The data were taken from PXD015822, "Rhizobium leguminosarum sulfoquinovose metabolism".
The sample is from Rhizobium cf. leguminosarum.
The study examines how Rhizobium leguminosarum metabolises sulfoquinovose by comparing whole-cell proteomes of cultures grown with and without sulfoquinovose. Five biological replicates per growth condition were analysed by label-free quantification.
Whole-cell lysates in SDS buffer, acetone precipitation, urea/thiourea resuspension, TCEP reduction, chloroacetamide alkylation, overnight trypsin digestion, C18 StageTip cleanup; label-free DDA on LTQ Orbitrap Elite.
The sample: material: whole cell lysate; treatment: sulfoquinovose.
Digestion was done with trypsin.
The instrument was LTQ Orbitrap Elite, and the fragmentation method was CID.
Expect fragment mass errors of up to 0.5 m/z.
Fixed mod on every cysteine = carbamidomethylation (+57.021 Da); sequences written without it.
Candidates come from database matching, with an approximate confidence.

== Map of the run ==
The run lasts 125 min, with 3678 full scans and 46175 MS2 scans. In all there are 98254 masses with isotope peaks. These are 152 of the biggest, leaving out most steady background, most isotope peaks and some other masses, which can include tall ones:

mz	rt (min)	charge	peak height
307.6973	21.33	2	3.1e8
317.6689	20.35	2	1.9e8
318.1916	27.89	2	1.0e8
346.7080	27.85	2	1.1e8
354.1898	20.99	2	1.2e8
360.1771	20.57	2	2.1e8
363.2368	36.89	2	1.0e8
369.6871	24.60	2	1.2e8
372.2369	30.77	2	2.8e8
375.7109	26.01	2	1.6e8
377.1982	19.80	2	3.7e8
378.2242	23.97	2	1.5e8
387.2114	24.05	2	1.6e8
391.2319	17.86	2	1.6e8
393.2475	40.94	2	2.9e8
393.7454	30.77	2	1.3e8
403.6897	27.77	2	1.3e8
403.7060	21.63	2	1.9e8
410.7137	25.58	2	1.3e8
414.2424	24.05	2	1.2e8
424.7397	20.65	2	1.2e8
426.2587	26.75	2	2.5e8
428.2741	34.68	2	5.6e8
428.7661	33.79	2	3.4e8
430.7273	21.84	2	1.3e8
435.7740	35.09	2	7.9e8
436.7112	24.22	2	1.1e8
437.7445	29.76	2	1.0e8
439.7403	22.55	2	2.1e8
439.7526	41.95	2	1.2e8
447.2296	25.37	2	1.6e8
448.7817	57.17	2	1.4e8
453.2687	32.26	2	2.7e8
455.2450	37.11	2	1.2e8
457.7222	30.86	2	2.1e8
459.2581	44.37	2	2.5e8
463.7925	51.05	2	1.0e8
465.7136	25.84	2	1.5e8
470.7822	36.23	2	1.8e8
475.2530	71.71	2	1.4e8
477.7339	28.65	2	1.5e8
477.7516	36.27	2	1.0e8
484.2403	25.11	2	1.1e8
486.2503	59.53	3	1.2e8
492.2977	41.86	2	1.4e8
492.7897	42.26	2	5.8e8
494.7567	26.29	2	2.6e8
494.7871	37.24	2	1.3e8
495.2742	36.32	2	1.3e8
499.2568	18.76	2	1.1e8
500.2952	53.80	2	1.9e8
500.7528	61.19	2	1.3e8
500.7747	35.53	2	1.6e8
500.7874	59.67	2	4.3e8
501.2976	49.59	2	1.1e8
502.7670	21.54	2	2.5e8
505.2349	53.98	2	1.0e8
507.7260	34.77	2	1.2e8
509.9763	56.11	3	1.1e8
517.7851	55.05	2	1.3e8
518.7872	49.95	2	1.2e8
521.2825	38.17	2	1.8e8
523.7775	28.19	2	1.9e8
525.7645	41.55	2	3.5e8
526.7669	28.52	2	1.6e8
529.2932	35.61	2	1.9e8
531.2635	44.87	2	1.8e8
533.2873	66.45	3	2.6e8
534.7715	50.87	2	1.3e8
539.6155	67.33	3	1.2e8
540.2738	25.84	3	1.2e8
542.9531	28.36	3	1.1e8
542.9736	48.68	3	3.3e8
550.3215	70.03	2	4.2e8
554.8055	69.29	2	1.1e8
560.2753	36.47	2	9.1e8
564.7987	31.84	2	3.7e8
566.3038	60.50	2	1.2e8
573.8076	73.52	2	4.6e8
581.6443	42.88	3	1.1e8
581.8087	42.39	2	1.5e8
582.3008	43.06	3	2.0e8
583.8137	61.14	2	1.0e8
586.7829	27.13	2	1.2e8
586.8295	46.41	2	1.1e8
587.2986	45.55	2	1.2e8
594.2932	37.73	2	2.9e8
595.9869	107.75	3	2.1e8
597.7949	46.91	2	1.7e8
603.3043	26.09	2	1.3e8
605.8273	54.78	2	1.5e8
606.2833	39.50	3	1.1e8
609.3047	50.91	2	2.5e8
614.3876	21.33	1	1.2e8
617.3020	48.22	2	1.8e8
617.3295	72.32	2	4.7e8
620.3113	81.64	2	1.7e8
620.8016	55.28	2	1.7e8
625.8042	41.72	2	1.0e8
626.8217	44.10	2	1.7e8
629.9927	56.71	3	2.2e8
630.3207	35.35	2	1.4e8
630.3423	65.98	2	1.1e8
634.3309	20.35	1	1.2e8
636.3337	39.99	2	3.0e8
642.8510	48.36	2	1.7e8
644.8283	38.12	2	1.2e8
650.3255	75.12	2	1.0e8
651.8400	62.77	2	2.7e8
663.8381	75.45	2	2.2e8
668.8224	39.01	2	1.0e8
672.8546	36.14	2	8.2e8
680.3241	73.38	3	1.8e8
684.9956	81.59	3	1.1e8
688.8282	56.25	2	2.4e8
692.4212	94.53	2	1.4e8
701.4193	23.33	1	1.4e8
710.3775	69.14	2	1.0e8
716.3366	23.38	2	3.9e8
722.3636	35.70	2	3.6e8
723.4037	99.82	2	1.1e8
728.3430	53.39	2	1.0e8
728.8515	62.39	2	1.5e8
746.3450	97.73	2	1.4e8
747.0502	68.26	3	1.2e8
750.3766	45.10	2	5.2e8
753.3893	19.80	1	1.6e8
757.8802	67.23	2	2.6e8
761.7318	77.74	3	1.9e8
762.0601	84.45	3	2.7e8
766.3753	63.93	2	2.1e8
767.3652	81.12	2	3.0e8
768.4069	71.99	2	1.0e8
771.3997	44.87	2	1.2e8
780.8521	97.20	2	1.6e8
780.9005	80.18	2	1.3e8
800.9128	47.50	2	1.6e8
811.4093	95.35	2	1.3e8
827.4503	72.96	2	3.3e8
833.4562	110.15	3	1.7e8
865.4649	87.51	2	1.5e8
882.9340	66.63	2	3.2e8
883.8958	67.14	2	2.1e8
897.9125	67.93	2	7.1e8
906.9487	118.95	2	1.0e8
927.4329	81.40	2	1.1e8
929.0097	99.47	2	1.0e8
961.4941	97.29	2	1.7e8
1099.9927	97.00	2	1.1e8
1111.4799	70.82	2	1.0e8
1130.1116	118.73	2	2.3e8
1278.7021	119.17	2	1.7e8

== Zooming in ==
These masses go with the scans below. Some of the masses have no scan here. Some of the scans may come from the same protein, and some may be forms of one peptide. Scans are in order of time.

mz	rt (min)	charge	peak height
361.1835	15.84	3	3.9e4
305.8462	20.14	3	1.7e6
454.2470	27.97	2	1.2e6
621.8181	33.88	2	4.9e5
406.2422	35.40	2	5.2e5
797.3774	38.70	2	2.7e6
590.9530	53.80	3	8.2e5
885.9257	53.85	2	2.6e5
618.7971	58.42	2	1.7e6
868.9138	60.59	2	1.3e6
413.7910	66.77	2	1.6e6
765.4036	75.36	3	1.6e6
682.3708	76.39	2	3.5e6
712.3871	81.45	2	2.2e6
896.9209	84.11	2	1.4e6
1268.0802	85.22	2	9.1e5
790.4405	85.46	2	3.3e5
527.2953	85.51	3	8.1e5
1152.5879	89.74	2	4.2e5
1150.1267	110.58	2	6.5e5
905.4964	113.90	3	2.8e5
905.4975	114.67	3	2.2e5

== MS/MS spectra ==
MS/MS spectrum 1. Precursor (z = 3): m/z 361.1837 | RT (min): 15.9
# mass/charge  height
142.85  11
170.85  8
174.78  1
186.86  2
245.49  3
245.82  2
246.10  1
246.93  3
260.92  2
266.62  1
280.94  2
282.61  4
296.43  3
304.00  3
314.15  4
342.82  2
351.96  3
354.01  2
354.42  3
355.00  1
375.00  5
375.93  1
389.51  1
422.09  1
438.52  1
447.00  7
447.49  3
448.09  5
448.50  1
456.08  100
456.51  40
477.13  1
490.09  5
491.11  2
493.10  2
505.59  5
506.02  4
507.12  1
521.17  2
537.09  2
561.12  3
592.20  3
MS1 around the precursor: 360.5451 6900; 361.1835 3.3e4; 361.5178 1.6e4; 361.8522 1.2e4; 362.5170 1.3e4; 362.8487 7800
ID: AVAHAAADAER (99%)
Protein: UDP-N-acetylmuramoylalanine--D-glutamate ligase (murD, A0A7Y2R5R7, Rhizobium laguerreae)
What each peak is:
142.85	a2
245.49	y4^2
304.00	y2
351.96	y7^2
354.01	b8^2
375.00	y3
375.93	y3 iso1
456.08	y9^2
490.09	y4
491.11	y4 iso1
505.59	y10^2
521.17	b6
561.12	y5
592.20	b7

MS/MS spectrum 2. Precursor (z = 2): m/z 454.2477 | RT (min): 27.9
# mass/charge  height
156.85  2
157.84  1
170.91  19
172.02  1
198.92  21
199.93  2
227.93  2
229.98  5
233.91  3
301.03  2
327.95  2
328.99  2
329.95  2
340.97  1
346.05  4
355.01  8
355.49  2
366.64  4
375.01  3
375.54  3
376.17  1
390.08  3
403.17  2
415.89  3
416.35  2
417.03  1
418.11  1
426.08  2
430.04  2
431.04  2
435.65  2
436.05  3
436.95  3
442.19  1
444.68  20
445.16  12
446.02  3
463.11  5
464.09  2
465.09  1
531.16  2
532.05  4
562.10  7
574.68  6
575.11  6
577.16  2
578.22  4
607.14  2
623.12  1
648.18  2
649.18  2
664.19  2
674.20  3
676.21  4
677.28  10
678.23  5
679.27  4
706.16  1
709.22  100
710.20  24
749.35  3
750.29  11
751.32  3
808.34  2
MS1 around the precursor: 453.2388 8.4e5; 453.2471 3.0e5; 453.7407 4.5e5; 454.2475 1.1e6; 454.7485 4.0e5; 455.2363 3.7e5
ID: VVFVNDSK (98%)
Protein: UDP-N-acetylmuramoylalanine--D-glutamate ligase (murD, A0A7Y2R5R7, Rhizobium laguerreae)
What each peak is:
170.91	a2
198.92	b2
233.91	y2
346.05	b3
355.01	y6^2
463.11	y4
562.10	y5
674.20	b6
709.22	y6
710.20	y6 iso1
808.34	y7

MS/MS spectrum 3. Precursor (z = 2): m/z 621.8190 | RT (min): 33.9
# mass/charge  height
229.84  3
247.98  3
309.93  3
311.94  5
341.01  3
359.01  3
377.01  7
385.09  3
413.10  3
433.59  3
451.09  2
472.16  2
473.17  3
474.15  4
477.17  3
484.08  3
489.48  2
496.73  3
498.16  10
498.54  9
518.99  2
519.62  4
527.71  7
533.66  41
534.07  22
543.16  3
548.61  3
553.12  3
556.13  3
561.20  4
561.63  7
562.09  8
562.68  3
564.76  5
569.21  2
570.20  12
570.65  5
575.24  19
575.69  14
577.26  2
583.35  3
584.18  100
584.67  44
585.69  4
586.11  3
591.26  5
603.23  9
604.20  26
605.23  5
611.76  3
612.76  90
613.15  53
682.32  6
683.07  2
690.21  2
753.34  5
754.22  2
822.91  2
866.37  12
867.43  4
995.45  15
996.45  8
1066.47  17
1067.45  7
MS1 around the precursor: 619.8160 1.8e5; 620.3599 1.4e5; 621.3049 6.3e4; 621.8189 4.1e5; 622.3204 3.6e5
ID: VREPAEALEATG (99%)
Protein: Tetracycline resistance MFS efflux pump (BMW22_03475, A0A1L3Z566, Rhizobium leguminosarum)
What each peak is:
247.98	y3
359.01	y4-H2O
377.01	y4
385.09	b3
472.16	y5-H2O
498.16	b9^2
533.66	b10^2
543.16	y6-H2O
561.20	y6
575.24	b11-H2O^2
584.18	b11^2
612.76	prec-H2O^2
682.32	b6
690.21	y7
753.34	b7
754.22	b7 iso1
866.37	b8
867.43	b8 iso1
995.45	b9
996.45	b9 iso1
1066.47	b10
1067.45	b10 iso1

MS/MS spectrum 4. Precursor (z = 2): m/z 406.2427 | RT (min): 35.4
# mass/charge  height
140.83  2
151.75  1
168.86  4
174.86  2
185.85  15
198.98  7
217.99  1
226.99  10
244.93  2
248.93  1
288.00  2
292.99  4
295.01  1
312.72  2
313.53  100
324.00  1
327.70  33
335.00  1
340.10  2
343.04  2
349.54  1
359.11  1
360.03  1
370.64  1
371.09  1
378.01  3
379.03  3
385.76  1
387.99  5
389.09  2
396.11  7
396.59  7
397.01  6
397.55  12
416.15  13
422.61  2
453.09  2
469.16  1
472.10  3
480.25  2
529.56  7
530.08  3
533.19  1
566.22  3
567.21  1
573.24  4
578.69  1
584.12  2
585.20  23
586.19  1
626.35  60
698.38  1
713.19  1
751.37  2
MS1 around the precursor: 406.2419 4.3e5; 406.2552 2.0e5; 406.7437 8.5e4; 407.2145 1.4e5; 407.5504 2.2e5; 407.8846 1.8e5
ID: ANPLGALR (99%)
Protein: Tetracycline resistance MFS efflux pump (BMW22_03475, A0A1L3Z566, Rhizobium leguminosarum)
What each peak is:
168.86	b2-NH3
185.85	b2
313.53	y6^2
378.01	b4-H2O
396.11	b4
416.15	y4
626.35	y6

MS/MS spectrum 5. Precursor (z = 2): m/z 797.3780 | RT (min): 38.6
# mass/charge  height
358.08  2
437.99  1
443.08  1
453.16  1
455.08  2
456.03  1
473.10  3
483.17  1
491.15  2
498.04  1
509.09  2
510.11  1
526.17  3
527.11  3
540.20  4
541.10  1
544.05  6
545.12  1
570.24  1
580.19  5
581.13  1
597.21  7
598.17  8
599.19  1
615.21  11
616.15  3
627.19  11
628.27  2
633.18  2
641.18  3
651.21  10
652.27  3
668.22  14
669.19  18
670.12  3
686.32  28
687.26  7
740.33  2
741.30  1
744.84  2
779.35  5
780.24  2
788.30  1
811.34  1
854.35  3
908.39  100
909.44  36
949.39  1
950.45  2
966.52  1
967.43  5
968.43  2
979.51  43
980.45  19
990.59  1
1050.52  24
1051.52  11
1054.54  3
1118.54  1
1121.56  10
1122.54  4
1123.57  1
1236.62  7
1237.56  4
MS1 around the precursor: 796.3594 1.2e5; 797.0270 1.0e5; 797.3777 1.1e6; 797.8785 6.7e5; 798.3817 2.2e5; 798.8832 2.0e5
ID: ATNADAAAPALSSYDR (99%)
Protein: UDP-N-acetylmuramoylalanine--D-glutamate ligase (murD, A0A7Y2R5R7, Rhizobium laguerreae)
What each peak is:
358.08	b4
453.16	y3
473.10	b5
526.17	b6-H2O
527.11	b6-NH3
540.20	y4
541.10	y4 iso1
544.05	b6
545.12	b6 iso1
597.21	b7-H2O
598.17	b7-NH3
599.19	b7-NH3 iso1
615.21	b7
616.15	b7 iso1
627.19	y5
628.27	y5 iso1
668.22	b8-H2O
669.19	b8-NH3
670.12	b8-NH3 iso1
686.32	b8
687.26	b8 iso1
740.33	y6
811.34	y7
854.35	b10
908.39	y8
909.44	y8 iso1
967.43	b11
968.43	b11 iso1
979.51	y9
980.45	y9 iso1
1050.52	y10
1051.52	y10 iso1
1054.54	b12
1121.56	y11
1122.54	y11 iso1
1236.62	y12
1237.56	y12 iso1

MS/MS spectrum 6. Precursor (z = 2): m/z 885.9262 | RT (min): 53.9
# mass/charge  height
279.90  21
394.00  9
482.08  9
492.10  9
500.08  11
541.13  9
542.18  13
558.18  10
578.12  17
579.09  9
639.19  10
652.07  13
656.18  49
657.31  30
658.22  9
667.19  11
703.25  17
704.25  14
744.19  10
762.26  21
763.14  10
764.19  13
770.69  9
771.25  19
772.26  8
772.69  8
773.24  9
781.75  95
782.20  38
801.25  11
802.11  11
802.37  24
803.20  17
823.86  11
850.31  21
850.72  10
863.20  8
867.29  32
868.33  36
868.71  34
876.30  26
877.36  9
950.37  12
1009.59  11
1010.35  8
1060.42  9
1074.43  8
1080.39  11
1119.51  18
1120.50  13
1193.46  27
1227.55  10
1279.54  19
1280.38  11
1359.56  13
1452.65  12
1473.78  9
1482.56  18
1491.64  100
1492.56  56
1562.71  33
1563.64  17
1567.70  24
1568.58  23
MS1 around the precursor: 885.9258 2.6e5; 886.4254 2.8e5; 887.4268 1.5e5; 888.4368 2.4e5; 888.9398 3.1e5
ID: AHAPDCPFIAITGTN[+0.9840]GK (98%)
Protein: UDP-N-acetylmuramoylalanine--D-glutamate ligase (murD, A0A7Y2R5R7, Rhizobium laguerreae)
What each peak is:
492.10	b5
578.12	y6
652.07	b6
762.26	y8
763.14	y8 iso1
772.69	y15-H2O^2
781.75	y15^2
850.31	y16^2
868.33	a8
1080.39	b10
1119.51	y11
1120.50	y11 iso1
1193.46	b11
1279.54	y12
1280.38	y12 iso1
1452.65	b14
1491.64	y14
1492.56	y14 iso1
1562.71	y15
1563.64	y15 iso1
1567.70	b15
1568.58	b15 iso1

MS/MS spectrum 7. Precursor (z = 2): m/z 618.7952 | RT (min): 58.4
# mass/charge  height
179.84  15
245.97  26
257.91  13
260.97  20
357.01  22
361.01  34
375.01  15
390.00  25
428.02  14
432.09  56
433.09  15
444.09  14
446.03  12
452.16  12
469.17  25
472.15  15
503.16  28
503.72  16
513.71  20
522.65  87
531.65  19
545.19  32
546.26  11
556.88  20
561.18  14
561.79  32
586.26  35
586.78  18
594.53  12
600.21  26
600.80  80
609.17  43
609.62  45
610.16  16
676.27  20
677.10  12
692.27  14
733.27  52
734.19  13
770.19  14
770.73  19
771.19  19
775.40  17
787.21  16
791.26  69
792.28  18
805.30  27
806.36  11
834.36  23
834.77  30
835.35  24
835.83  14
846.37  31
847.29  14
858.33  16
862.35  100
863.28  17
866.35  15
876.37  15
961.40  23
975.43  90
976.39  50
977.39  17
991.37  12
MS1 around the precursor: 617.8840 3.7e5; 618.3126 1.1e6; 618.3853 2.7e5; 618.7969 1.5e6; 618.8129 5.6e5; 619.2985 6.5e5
ID: SSTVADMLADAR (99%)
Protein: a variant or close relative of Release factor glutamine methyltransferase (prmC, A0A7G6RLC9, Rhizobium leguminosarum)
What each peak is:
245.97	y2
257.91	b3-H2O
357.01	b4-H2O
361.01	y3
375.01	b4
428.02	b5-H2O
432.09	y4
433.09	y4 iso1
446.03	b5
531.65	y10^2
545.19	y5
546.26	y5 iso1
561.18	b6
609.62	prec-H2O^2
676.27	y6
692.27	b7
787.21	b8-H2O
791.26	y7
792.28	y7 iso1
805.30	b8
806.36	b8 iso1
858.33	b9-H2O
862.35	y8
863.28	y8 iso1
876.37	b9
961.40	y9
991.37	b10

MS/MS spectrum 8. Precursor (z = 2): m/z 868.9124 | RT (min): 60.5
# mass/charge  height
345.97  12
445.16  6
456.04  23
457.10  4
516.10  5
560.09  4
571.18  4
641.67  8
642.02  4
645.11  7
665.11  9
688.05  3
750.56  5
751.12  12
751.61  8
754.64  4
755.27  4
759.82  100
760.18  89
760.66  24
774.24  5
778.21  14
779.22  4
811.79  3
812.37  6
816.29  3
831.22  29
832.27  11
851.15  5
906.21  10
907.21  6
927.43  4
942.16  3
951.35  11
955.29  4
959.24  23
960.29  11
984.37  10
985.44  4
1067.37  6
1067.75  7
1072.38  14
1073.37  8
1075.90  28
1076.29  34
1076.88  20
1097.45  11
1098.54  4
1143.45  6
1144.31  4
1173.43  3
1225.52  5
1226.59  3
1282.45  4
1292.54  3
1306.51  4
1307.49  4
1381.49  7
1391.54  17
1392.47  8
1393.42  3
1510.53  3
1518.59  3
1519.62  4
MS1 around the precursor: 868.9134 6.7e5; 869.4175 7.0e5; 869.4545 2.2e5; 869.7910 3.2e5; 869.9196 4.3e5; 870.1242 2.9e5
ID: AFPDYAIQGEEAVGNR (99%)
Protein: Inositol-1-monophosphatase (HLI17_12230, A0A7Y2W5V1, Rhizobium laguerreae)
What each peak is:
345.97	y3
445.16	y4
516.10	y5
645.11	y6
665.11	b6
759.82	y14^2
774.24	y7
778.21	b7
779.22	b7 iso1
831.22	y8
832.27	y8 iso1
906.21	b8
907.21	b8 iso1
959.24	y9
960.29	y9 iso1
1072.38	y10
1073.37	y10 iso1
1143.45	y11
1144.31	y11 iso1
1292.54	b12
1306.51	y12
1391.54	b13
1392.47	b13 iso1
1518.59	y14
1519.62	y14 iso1

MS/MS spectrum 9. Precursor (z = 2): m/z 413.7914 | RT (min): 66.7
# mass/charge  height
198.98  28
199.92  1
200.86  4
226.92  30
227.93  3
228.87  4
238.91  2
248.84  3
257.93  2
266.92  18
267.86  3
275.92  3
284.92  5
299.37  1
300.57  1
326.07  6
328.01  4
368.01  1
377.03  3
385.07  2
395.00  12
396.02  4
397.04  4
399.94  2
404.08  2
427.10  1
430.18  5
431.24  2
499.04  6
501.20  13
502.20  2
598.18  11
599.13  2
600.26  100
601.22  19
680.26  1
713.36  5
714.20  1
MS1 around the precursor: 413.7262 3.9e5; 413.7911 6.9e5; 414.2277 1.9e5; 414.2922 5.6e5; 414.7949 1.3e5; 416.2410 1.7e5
ID: LLVAGLLK (85%); else another sequence or form (15%)
Protein: Release factor glutamine methyltransferase (prmC, A0A7G6RLC9, Rhizobium leguminosarum)
What each peak is:
198.98	a2
226.92	b2
326.07	b3
430.18	y4
501.20	y5
502.20	y5 iso1
600.26	y6
601.22	y6 iso1
713.36	y7
714.20	y7 iso1

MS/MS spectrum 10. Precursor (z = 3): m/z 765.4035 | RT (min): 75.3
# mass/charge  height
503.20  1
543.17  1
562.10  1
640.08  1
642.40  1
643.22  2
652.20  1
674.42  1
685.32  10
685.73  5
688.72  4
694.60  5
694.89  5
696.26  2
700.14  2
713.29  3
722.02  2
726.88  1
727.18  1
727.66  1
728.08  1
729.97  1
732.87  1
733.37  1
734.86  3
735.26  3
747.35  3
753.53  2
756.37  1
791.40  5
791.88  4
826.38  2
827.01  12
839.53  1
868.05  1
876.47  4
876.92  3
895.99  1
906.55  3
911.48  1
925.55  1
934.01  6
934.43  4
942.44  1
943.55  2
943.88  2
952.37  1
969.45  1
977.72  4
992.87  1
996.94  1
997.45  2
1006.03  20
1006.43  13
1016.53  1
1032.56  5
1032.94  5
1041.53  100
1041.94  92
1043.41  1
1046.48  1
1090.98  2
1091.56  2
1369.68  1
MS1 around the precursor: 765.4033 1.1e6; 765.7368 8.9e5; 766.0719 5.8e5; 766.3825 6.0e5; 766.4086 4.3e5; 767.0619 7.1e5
ID: LVAGSDVAIVGIDDSHSALIADR (99%)
Protein: a variant or close relative of UDP-N-acetylmuramoylalanine--D-glutamate ligase (murD, A0A7Y2R5R7, Rhizobium laguerreae)
What each peak is:
685.32	y13^2 or a8
694.89	y21^3
713.29	b8
734.86	y14^2
791.40	y15^2
826.38	b9
827.01	y16^2
876.47	y17^2
934.01	y18^2
977.72	y19^2
1006.03	y20^2
1032.56	y21-H2O^2
1041.53	y21^2
1090.98	y22^2

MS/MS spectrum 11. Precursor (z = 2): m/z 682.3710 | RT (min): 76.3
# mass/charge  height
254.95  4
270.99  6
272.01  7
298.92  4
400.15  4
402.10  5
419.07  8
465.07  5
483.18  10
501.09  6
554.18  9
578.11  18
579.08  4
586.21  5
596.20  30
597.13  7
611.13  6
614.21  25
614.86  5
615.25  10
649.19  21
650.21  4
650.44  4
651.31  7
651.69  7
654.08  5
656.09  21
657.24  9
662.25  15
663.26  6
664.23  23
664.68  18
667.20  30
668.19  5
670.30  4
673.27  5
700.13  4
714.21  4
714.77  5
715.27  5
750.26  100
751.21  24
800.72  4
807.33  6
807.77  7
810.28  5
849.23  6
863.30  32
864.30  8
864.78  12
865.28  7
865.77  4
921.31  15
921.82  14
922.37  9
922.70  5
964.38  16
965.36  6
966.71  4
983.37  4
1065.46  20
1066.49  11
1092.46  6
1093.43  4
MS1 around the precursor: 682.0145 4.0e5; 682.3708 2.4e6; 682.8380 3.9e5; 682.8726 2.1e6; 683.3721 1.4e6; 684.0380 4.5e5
ID: AGGITTLAPYFPR (99%)
Protein: UDP-N-acetylmuramoylalanine--D-glutamate ligase (murD, A0A7Y2R5R7, Rhizobium laguerreae)
What each peak is:
254.95	y2-NH3
270.99	a4
272.01	y2
400.15	b5
402.10	y3-NH3
419.07	y3
483.18	b6-H2O or y8^2
501.09	b6
586.21	a7
596.20	b7-H2O
597.13	b7-H2O iso1
614.21	b7
662.25	y5-NH3
663.26	y5-NH3 iso1
667.20	b8-H2O
668.19	b8-H2O iso1
673.27	prec-H2O^2
750.26	y6
751.21	y6 iso1
863.30	y7
864.30	y7 iso1
964.38	y8
965.36	y8 iso1
1065.46	y9
1066.49	y9 iso1
1092.46	b11
1093.43	b11 iso1

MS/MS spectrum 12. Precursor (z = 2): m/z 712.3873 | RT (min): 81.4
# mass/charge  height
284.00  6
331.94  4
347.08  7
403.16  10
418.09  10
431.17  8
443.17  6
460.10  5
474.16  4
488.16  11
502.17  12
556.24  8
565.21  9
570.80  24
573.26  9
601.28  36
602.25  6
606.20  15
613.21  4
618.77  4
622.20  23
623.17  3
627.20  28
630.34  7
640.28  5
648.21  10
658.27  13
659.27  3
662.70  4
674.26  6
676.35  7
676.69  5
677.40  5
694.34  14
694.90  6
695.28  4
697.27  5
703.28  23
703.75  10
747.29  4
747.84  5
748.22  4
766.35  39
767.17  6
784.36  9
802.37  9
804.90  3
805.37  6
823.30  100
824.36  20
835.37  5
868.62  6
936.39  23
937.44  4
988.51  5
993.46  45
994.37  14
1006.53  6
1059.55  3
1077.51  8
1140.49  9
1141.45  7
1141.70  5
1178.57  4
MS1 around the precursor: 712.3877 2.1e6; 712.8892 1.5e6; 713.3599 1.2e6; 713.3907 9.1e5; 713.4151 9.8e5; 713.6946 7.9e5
ID: VALFGLGGSGFATAR (99%)
Protein: UDP-N-acetylmuramoylalanine--D-glutamate ligase (murD, A0A7Y2R5R7, Rhizobium laguerreae)
What each peak is:
284.00	b3
347.08	y3
403.16	a4
418.09	y4
431.17	b4
488.16	b5
565.21	y5
570.80	y12^2
573.26	a6
601.28	b6
602.25	b6 iso1
622.20	y6
623.17	y6 iso1
627.20	y13^2
630.34	a7
640.28	b7-H2O
658.27	b7
659.27	b7 iso1
697.27	b8-H2O
703.28	prec-H2O^2
766.35	y8
767.17	y8 iso1
784.36	b9-H2O
802.37	b9
805.37	y9-H2O
823.30	y9
824.36	y9 iso1
936.39	y10
937.44	y10 iso1
988.51	b11-H2O
993.46	y11
994.37	y11 iso1
1006.53	b11
1059.55	b12-H2O
1077.51	b12
1140.49	y12
1141.45	y12 iso1
1178.57	b13

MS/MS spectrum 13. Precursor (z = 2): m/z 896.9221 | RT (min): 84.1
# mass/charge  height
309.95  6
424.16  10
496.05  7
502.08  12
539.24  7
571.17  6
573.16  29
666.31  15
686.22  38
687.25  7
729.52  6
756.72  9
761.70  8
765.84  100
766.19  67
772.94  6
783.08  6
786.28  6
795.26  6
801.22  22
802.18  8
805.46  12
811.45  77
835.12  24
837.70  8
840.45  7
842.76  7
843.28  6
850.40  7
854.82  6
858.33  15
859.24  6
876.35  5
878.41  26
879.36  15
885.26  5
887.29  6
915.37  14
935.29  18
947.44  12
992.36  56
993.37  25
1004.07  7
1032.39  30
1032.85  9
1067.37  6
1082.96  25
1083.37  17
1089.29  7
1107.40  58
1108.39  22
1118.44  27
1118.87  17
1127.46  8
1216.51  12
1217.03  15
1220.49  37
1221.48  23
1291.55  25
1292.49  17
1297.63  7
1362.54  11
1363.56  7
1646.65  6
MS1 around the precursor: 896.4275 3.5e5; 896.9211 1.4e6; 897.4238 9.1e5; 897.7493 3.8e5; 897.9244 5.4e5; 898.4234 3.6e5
ID: FDPAAALDGGPDGLDAYK (99%)
Protein: Release factor glutamine methyltransferase (prmC, A0A7G6RLC9, Rhizobium leguminosarum)
What each peak is:
309.95	y2
496.05	y4
502.08	b5
573.16	b6
666.31	y6
686.22	b7
687.25	b7 iso1
765.84	y16^2
801.22	b8
802.18	b8 iso1
858.33	b9
859.24	b9 iso1
878.41	y8
879.36	y8 iso1
887.29	a10
915.37	b10
935.29	y9
992.36	y10
993.37	y10 iso1
1089.29	y11-H2O
1107.40	y11
1108.39	y11 iso1
1127.46	b12
1220.49	y12
1221.48	y12 iso1
1291.55	y13
1292.49	y13 iso1
1297.63	b14
1362.54	y14
1363.56	y14 iso1
1646.65	b17

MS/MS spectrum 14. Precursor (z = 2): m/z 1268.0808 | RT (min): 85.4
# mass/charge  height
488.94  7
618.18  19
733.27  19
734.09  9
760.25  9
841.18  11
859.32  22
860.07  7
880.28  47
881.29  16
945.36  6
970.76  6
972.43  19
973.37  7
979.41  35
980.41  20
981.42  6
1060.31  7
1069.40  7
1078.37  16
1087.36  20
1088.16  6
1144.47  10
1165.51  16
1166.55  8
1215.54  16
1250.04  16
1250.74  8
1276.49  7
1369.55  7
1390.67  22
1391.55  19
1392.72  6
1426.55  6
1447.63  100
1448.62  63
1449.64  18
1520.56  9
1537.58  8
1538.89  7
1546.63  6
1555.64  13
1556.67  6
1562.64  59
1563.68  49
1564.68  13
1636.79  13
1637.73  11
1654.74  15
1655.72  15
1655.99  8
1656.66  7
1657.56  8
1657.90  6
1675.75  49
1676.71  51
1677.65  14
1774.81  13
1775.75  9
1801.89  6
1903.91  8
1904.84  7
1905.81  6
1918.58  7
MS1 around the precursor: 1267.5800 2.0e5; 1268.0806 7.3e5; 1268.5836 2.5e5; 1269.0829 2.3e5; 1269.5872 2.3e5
ID: unassigned

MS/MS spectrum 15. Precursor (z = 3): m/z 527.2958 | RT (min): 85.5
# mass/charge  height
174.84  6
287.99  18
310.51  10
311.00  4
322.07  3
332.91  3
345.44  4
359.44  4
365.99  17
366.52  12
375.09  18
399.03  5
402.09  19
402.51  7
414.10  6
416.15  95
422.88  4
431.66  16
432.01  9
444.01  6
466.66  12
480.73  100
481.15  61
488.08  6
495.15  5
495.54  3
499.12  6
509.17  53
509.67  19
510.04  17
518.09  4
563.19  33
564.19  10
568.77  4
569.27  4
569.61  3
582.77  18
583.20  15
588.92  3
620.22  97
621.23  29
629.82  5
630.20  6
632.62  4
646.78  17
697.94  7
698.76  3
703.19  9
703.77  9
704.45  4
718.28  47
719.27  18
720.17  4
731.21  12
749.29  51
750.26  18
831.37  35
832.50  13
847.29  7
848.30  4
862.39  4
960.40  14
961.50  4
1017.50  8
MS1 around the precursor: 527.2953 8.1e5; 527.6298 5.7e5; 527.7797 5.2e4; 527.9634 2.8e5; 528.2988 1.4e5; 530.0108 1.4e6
ID: ALHPWLLEGFQIR (99%)
Protein: Inositol-1-monophosphatase (HLI17_12230, A0A7Y2W5V1, Rhizobium laguerreae)
What each peak is:
287.99	y2
310.51	y5^2
322.07	b3
375.09	y6^2
416.15	y3
431.66	y7^2
480.73	b8^2
488.08	y8^2
509.17	b9^2
563.19	y4
564.19	y4 iso1
582.77	b10^2
620.22	y5
621.23	y5 iso1
629.82	y10^2
646.78	b11^2
703.77	b12^2
718.28	b6
719.27	b6 iso1
749.29	y6
750.26	y6 iso1
831.37	b7
832.50	b7 iso1
862.39	y7
960.40	b8
961.50	b8 iso1
1017.50	b9

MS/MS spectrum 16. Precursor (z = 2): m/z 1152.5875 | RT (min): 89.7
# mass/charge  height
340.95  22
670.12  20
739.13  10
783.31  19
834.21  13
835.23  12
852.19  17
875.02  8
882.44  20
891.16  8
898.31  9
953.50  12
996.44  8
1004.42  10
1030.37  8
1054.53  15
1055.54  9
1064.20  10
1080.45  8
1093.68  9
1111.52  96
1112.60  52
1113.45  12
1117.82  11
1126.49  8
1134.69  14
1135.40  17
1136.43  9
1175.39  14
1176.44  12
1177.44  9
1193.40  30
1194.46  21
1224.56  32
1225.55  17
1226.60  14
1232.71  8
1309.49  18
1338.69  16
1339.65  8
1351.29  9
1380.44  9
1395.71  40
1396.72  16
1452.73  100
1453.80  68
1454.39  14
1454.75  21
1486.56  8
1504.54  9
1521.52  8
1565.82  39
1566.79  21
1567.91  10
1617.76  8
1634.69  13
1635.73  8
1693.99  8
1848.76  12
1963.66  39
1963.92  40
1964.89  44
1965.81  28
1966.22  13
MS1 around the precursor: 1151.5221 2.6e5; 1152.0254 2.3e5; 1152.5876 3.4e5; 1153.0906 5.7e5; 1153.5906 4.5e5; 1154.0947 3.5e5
ID: SSGYDTQLGGNIGTAVLTLDPPK (99%)
Protein: UDP-N-acetylmuramoylalanine--D-glutamate ligase (murD, A0A7Y2R5R7, Rhizobium laguerreae)
What each peak is:
670.12	y6 or y13^2
739.13	b7
783.31	y7
834.21	b8-H2O
852.19	b8
882.44	y8
891.16	b9-H2O
953.50	y9
1054.53	y10
1055.54	y10 iso1
1080.45	b11
1111.52	y11
1112.60	y11 iso1
1175.39	b12-H2O
1193.40	b12
1194.46	b12 iso1
1224.56	y12
1225.55	y12 iso1
1338.69	y13
1339.65	y13 iso1
1395.71	y14
1396.72	y14 iso1
1452.73	y15
1453.80	y15 iso1
1504.54	b16-NH3
1521.52	b16
1565.82	y16
1566.79	y16 iso1
1617.76	b17-NH3
1634.69	b17
1635.73	b17 iso1
1693.99	y17
1848.76	b19
1963.92	b20
1964.89	b20 iso1

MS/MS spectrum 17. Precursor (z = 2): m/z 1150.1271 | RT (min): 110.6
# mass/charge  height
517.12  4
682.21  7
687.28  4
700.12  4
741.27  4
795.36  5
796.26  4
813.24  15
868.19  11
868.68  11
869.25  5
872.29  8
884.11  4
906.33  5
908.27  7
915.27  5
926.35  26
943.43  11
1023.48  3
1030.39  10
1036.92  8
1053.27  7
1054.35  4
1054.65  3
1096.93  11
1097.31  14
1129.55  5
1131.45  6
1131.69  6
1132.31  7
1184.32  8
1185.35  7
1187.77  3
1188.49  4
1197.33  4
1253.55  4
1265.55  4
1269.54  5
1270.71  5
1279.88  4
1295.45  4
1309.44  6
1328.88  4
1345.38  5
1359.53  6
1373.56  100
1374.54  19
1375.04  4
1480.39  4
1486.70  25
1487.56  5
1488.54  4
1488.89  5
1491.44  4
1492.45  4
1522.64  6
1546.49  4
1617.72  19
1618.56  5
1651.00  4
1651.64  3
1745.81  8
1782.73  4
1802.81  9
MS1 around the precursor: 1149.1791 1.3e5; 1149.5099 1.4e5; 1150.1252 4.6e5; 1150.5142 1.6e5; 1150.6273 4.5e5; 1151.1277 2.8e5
ID: LIQAAGGAMLPFVDLDGIQTLR (99%)
Protein: UDP-N-acetylmuramoylalanine--D-glutamate ligase (murD, A0A7Y2R5R7, Rhizobium laguerreae)
What each peak is:
517.12	y4
682.21	b8
687.28	y6
795.36	b9-H2O
813.24	b9
908.27	b10-H2O
915.27	y8
926.35	b10
1023.48	b11
1030.39	y9
1036.92	y20^2
1129.55	y10
1269.54	b13
1270.71	b13 iso1
1373.56	y12
1374.54	y12 iso1
1486.70	y13
1487.56	y13 iso1
1617.72	y14
1618.56	y14 iso1
1651.64	b17-H2O
1745.81	y16
1782.73	b18
1802.81	y17

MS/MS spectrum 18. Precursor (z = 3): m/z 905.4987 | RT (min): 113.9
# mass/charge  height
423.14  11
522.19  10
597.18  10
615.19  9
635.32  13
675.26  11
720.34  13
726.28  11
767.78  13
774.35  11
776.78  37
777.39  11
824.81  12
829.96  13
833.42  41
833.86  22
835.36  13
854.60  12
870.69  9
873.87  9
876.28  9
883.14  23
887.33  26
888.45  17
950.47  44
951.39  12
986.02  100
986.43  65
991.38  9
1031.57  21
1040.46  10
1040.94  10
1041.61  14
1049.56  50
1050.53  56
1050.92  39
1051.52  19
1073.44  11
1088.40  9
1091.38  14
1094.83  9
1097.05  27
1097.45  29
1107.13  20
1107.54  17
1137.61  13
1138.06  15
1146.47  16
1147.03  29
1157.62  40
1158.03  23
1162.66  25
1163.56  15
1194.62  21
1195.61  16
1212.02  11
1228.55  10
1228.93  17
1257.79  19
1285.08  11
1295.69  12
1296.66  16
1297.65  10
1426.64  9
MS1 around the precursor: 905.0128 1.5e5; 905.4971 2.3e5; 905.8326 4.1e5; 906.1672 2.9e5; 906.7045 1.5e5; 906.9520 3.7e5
ID: LSAETLEPRPDTEILVDTVLVYLK (99%)
Protein: Release factor glutamine methyltransferase (prmC, A0A7G6RLC9, Rhizobium leguminosarum)
What each peak is:
423.14	y3
522.19	y4
597.18	b6-H2O
615.19	b6
635.32	y5
720.34	b13^2
726.28	b7-H2O
776.78	b14^2
833.42	b15^2
835.36	y7
883.14	b16^2
950.47	y8
951.39	y8 iso1
986.02	y17^2
991.38	b18^2
1031.57	y9-H2O or b19-H2O^2
1040.46	b19^2
1049.56	y9
1050.53	y18^2
1097.05	b20^2
1107.13	y19^2
1147.03	b21^2
1157.62	y20^2
1162.66	y10
1163.56	y10 iso1
1228.55	b22^2
1257.79	y22^2 or y11-H2O
1285.08	b23^2

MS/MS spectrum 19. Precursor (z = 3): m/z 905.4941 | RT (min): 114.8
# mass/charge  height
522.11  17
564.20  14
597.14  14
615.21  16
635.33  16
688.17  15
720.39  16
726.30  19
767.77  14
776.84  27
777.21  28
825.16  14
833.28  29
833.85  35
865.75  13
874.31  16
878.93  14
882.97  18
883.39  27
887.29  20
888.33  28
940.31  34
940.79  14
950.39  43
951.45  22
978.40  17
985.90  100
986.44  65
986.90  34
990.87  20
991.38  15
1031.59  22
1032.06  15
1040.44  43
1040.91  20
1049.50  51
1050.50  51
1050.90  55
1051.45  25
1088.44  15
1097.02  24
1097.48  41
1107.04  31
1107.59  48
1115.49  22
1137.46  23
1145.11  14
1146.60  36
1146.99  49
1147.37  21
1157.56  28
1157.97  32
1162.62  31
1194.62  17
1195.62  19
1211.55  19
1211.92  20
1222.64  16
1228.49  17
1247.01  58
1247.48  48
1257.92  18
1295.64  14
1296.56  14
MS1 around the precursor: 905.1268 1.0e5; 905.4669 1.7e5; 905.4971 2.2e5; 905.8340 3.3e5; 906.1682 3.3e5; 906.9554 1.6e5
The same precursor as scan 18. Shared peaks include scan 18's y5, y8, y9, y10, y17^2, y18^2, y19^2 and y20^2.
ID: LSAETLEPRPDTEILVDTVLVYLK (90%)
Protein: Release factor glutamine methyltransferase (prmC, A0A7G6RLC9, Rhizobium leguminosarum)
What each peak is:
522.11	y4
597.14	b6-H2O
615.21	b6
635.33	y5
720.39	b13^2
726.30	b7-H2O
776.84	b14^2
833.85	b15^2
882.97	b16^2
940.31	b17^2
950.39	y8
951.45	y8 iso1
985.90	y17^2
990.87	b18^2
1031.59	b19-H2O^2 or y9-H2O
1040.44	b19^2
1049.50	y9
1050.90	y18^2
1097.48	b20^2
1107.59	y19^2
1146.99	b21^2
1157.97	y20^2
1162.62	y10
1257.92	y22^2

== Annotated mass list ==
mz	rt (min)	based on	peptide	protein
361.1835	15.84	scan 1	AVAHAAADAER	murD
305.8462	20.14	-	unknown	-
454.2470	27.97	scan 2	VVFVNDSK	murD
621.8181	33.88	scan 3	VREPAEALEATG	Tetracycline resistance MFS efflux pump (A0A1L3Z566)
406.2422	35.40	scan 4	ANPLGALR	Tetracycline resistance MFS efflux pump (A0A1L3Z566)
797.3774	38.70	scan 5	ATNADAAAPALSSYDR	murD
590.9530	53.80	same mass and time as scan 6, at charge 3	AHAPDCPFIAITGTN[+0.9840]GK	murD
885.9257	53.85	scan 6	AHAPDCPFIAITGTN[+0.9840]GK	murD
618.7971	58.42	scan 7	SSTVADMLADAR	a variant or close relative of prmC
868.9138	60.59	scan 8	AFPDYAIQGEEAVGNR	Inositol-1-monophosphatase (A0A7Y2W5V1)
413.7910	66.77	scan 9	LLVAGLLK	prmC
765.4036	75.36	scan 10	LVAGSDVAIVGIDDSHSALIADR	a variant or close relative of murD
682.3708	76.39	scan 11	AGGITTLAPYFPR	murD
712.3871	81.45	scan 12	VALFGLGGSGFATAR	murD
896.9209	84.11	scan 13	FDPAAALDGGPDGLDAYK	prmC
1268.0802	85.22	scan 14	unknown	-
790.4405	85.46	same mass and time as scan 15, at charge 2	ALHPWLLEGFQIR	Inositol-1-monophosphatase (A0A7Y2W5V1)
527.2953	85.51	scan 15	ALHPWLLEGFQIR	Inositol-1-monophosphatase (A0A7Y2W5V1)
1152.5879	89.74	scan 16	SSGYDTQLGGNIGTAVLTLDPPK	murD
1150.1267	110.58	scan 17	LIQAAGGAMLPFVDLDGIQTLR	murD
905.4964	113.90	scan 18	LSAETLEPRPDTEILVDTVLVYLK	prmC
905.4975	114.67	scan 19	LSAETLEPRPDTEILVDTVLVYLK	prmC

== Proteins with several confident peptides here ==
- Scans 1, 2, 5, 6, 10, 11, 12, 16 and 17: 9 peptides of UDP-N-acetylmuramoylalanine--D-glutamate ligase (murD, A0A7Y2R5R7, Rhizobium laguerreae) or of its close relatives.
- Scans 3 and 4: 2 peptides of Tetracycline resistance MFS efflux pump (BMW22_03475, A0A1L3Z566, Rhizobium leguminosarum). These scans cover residues 204-211 and 403-414 of its 414 residues.
- Scans 7, 9, 13, 18 and 19: 4 peptides of Release factor glutamine methyltransferase (prmC, A0A7G6RLC9, Rhizobium leguminosarum) or of its close relatives.
- Scans 8 and 15: 2 peptides of Inositol-1-monophosphatase (HLI17_12230, A0A7Y2W5V1, Rhizobium laguerreae). These scans cover residues 71-86 and 264-276 of its 277 residues.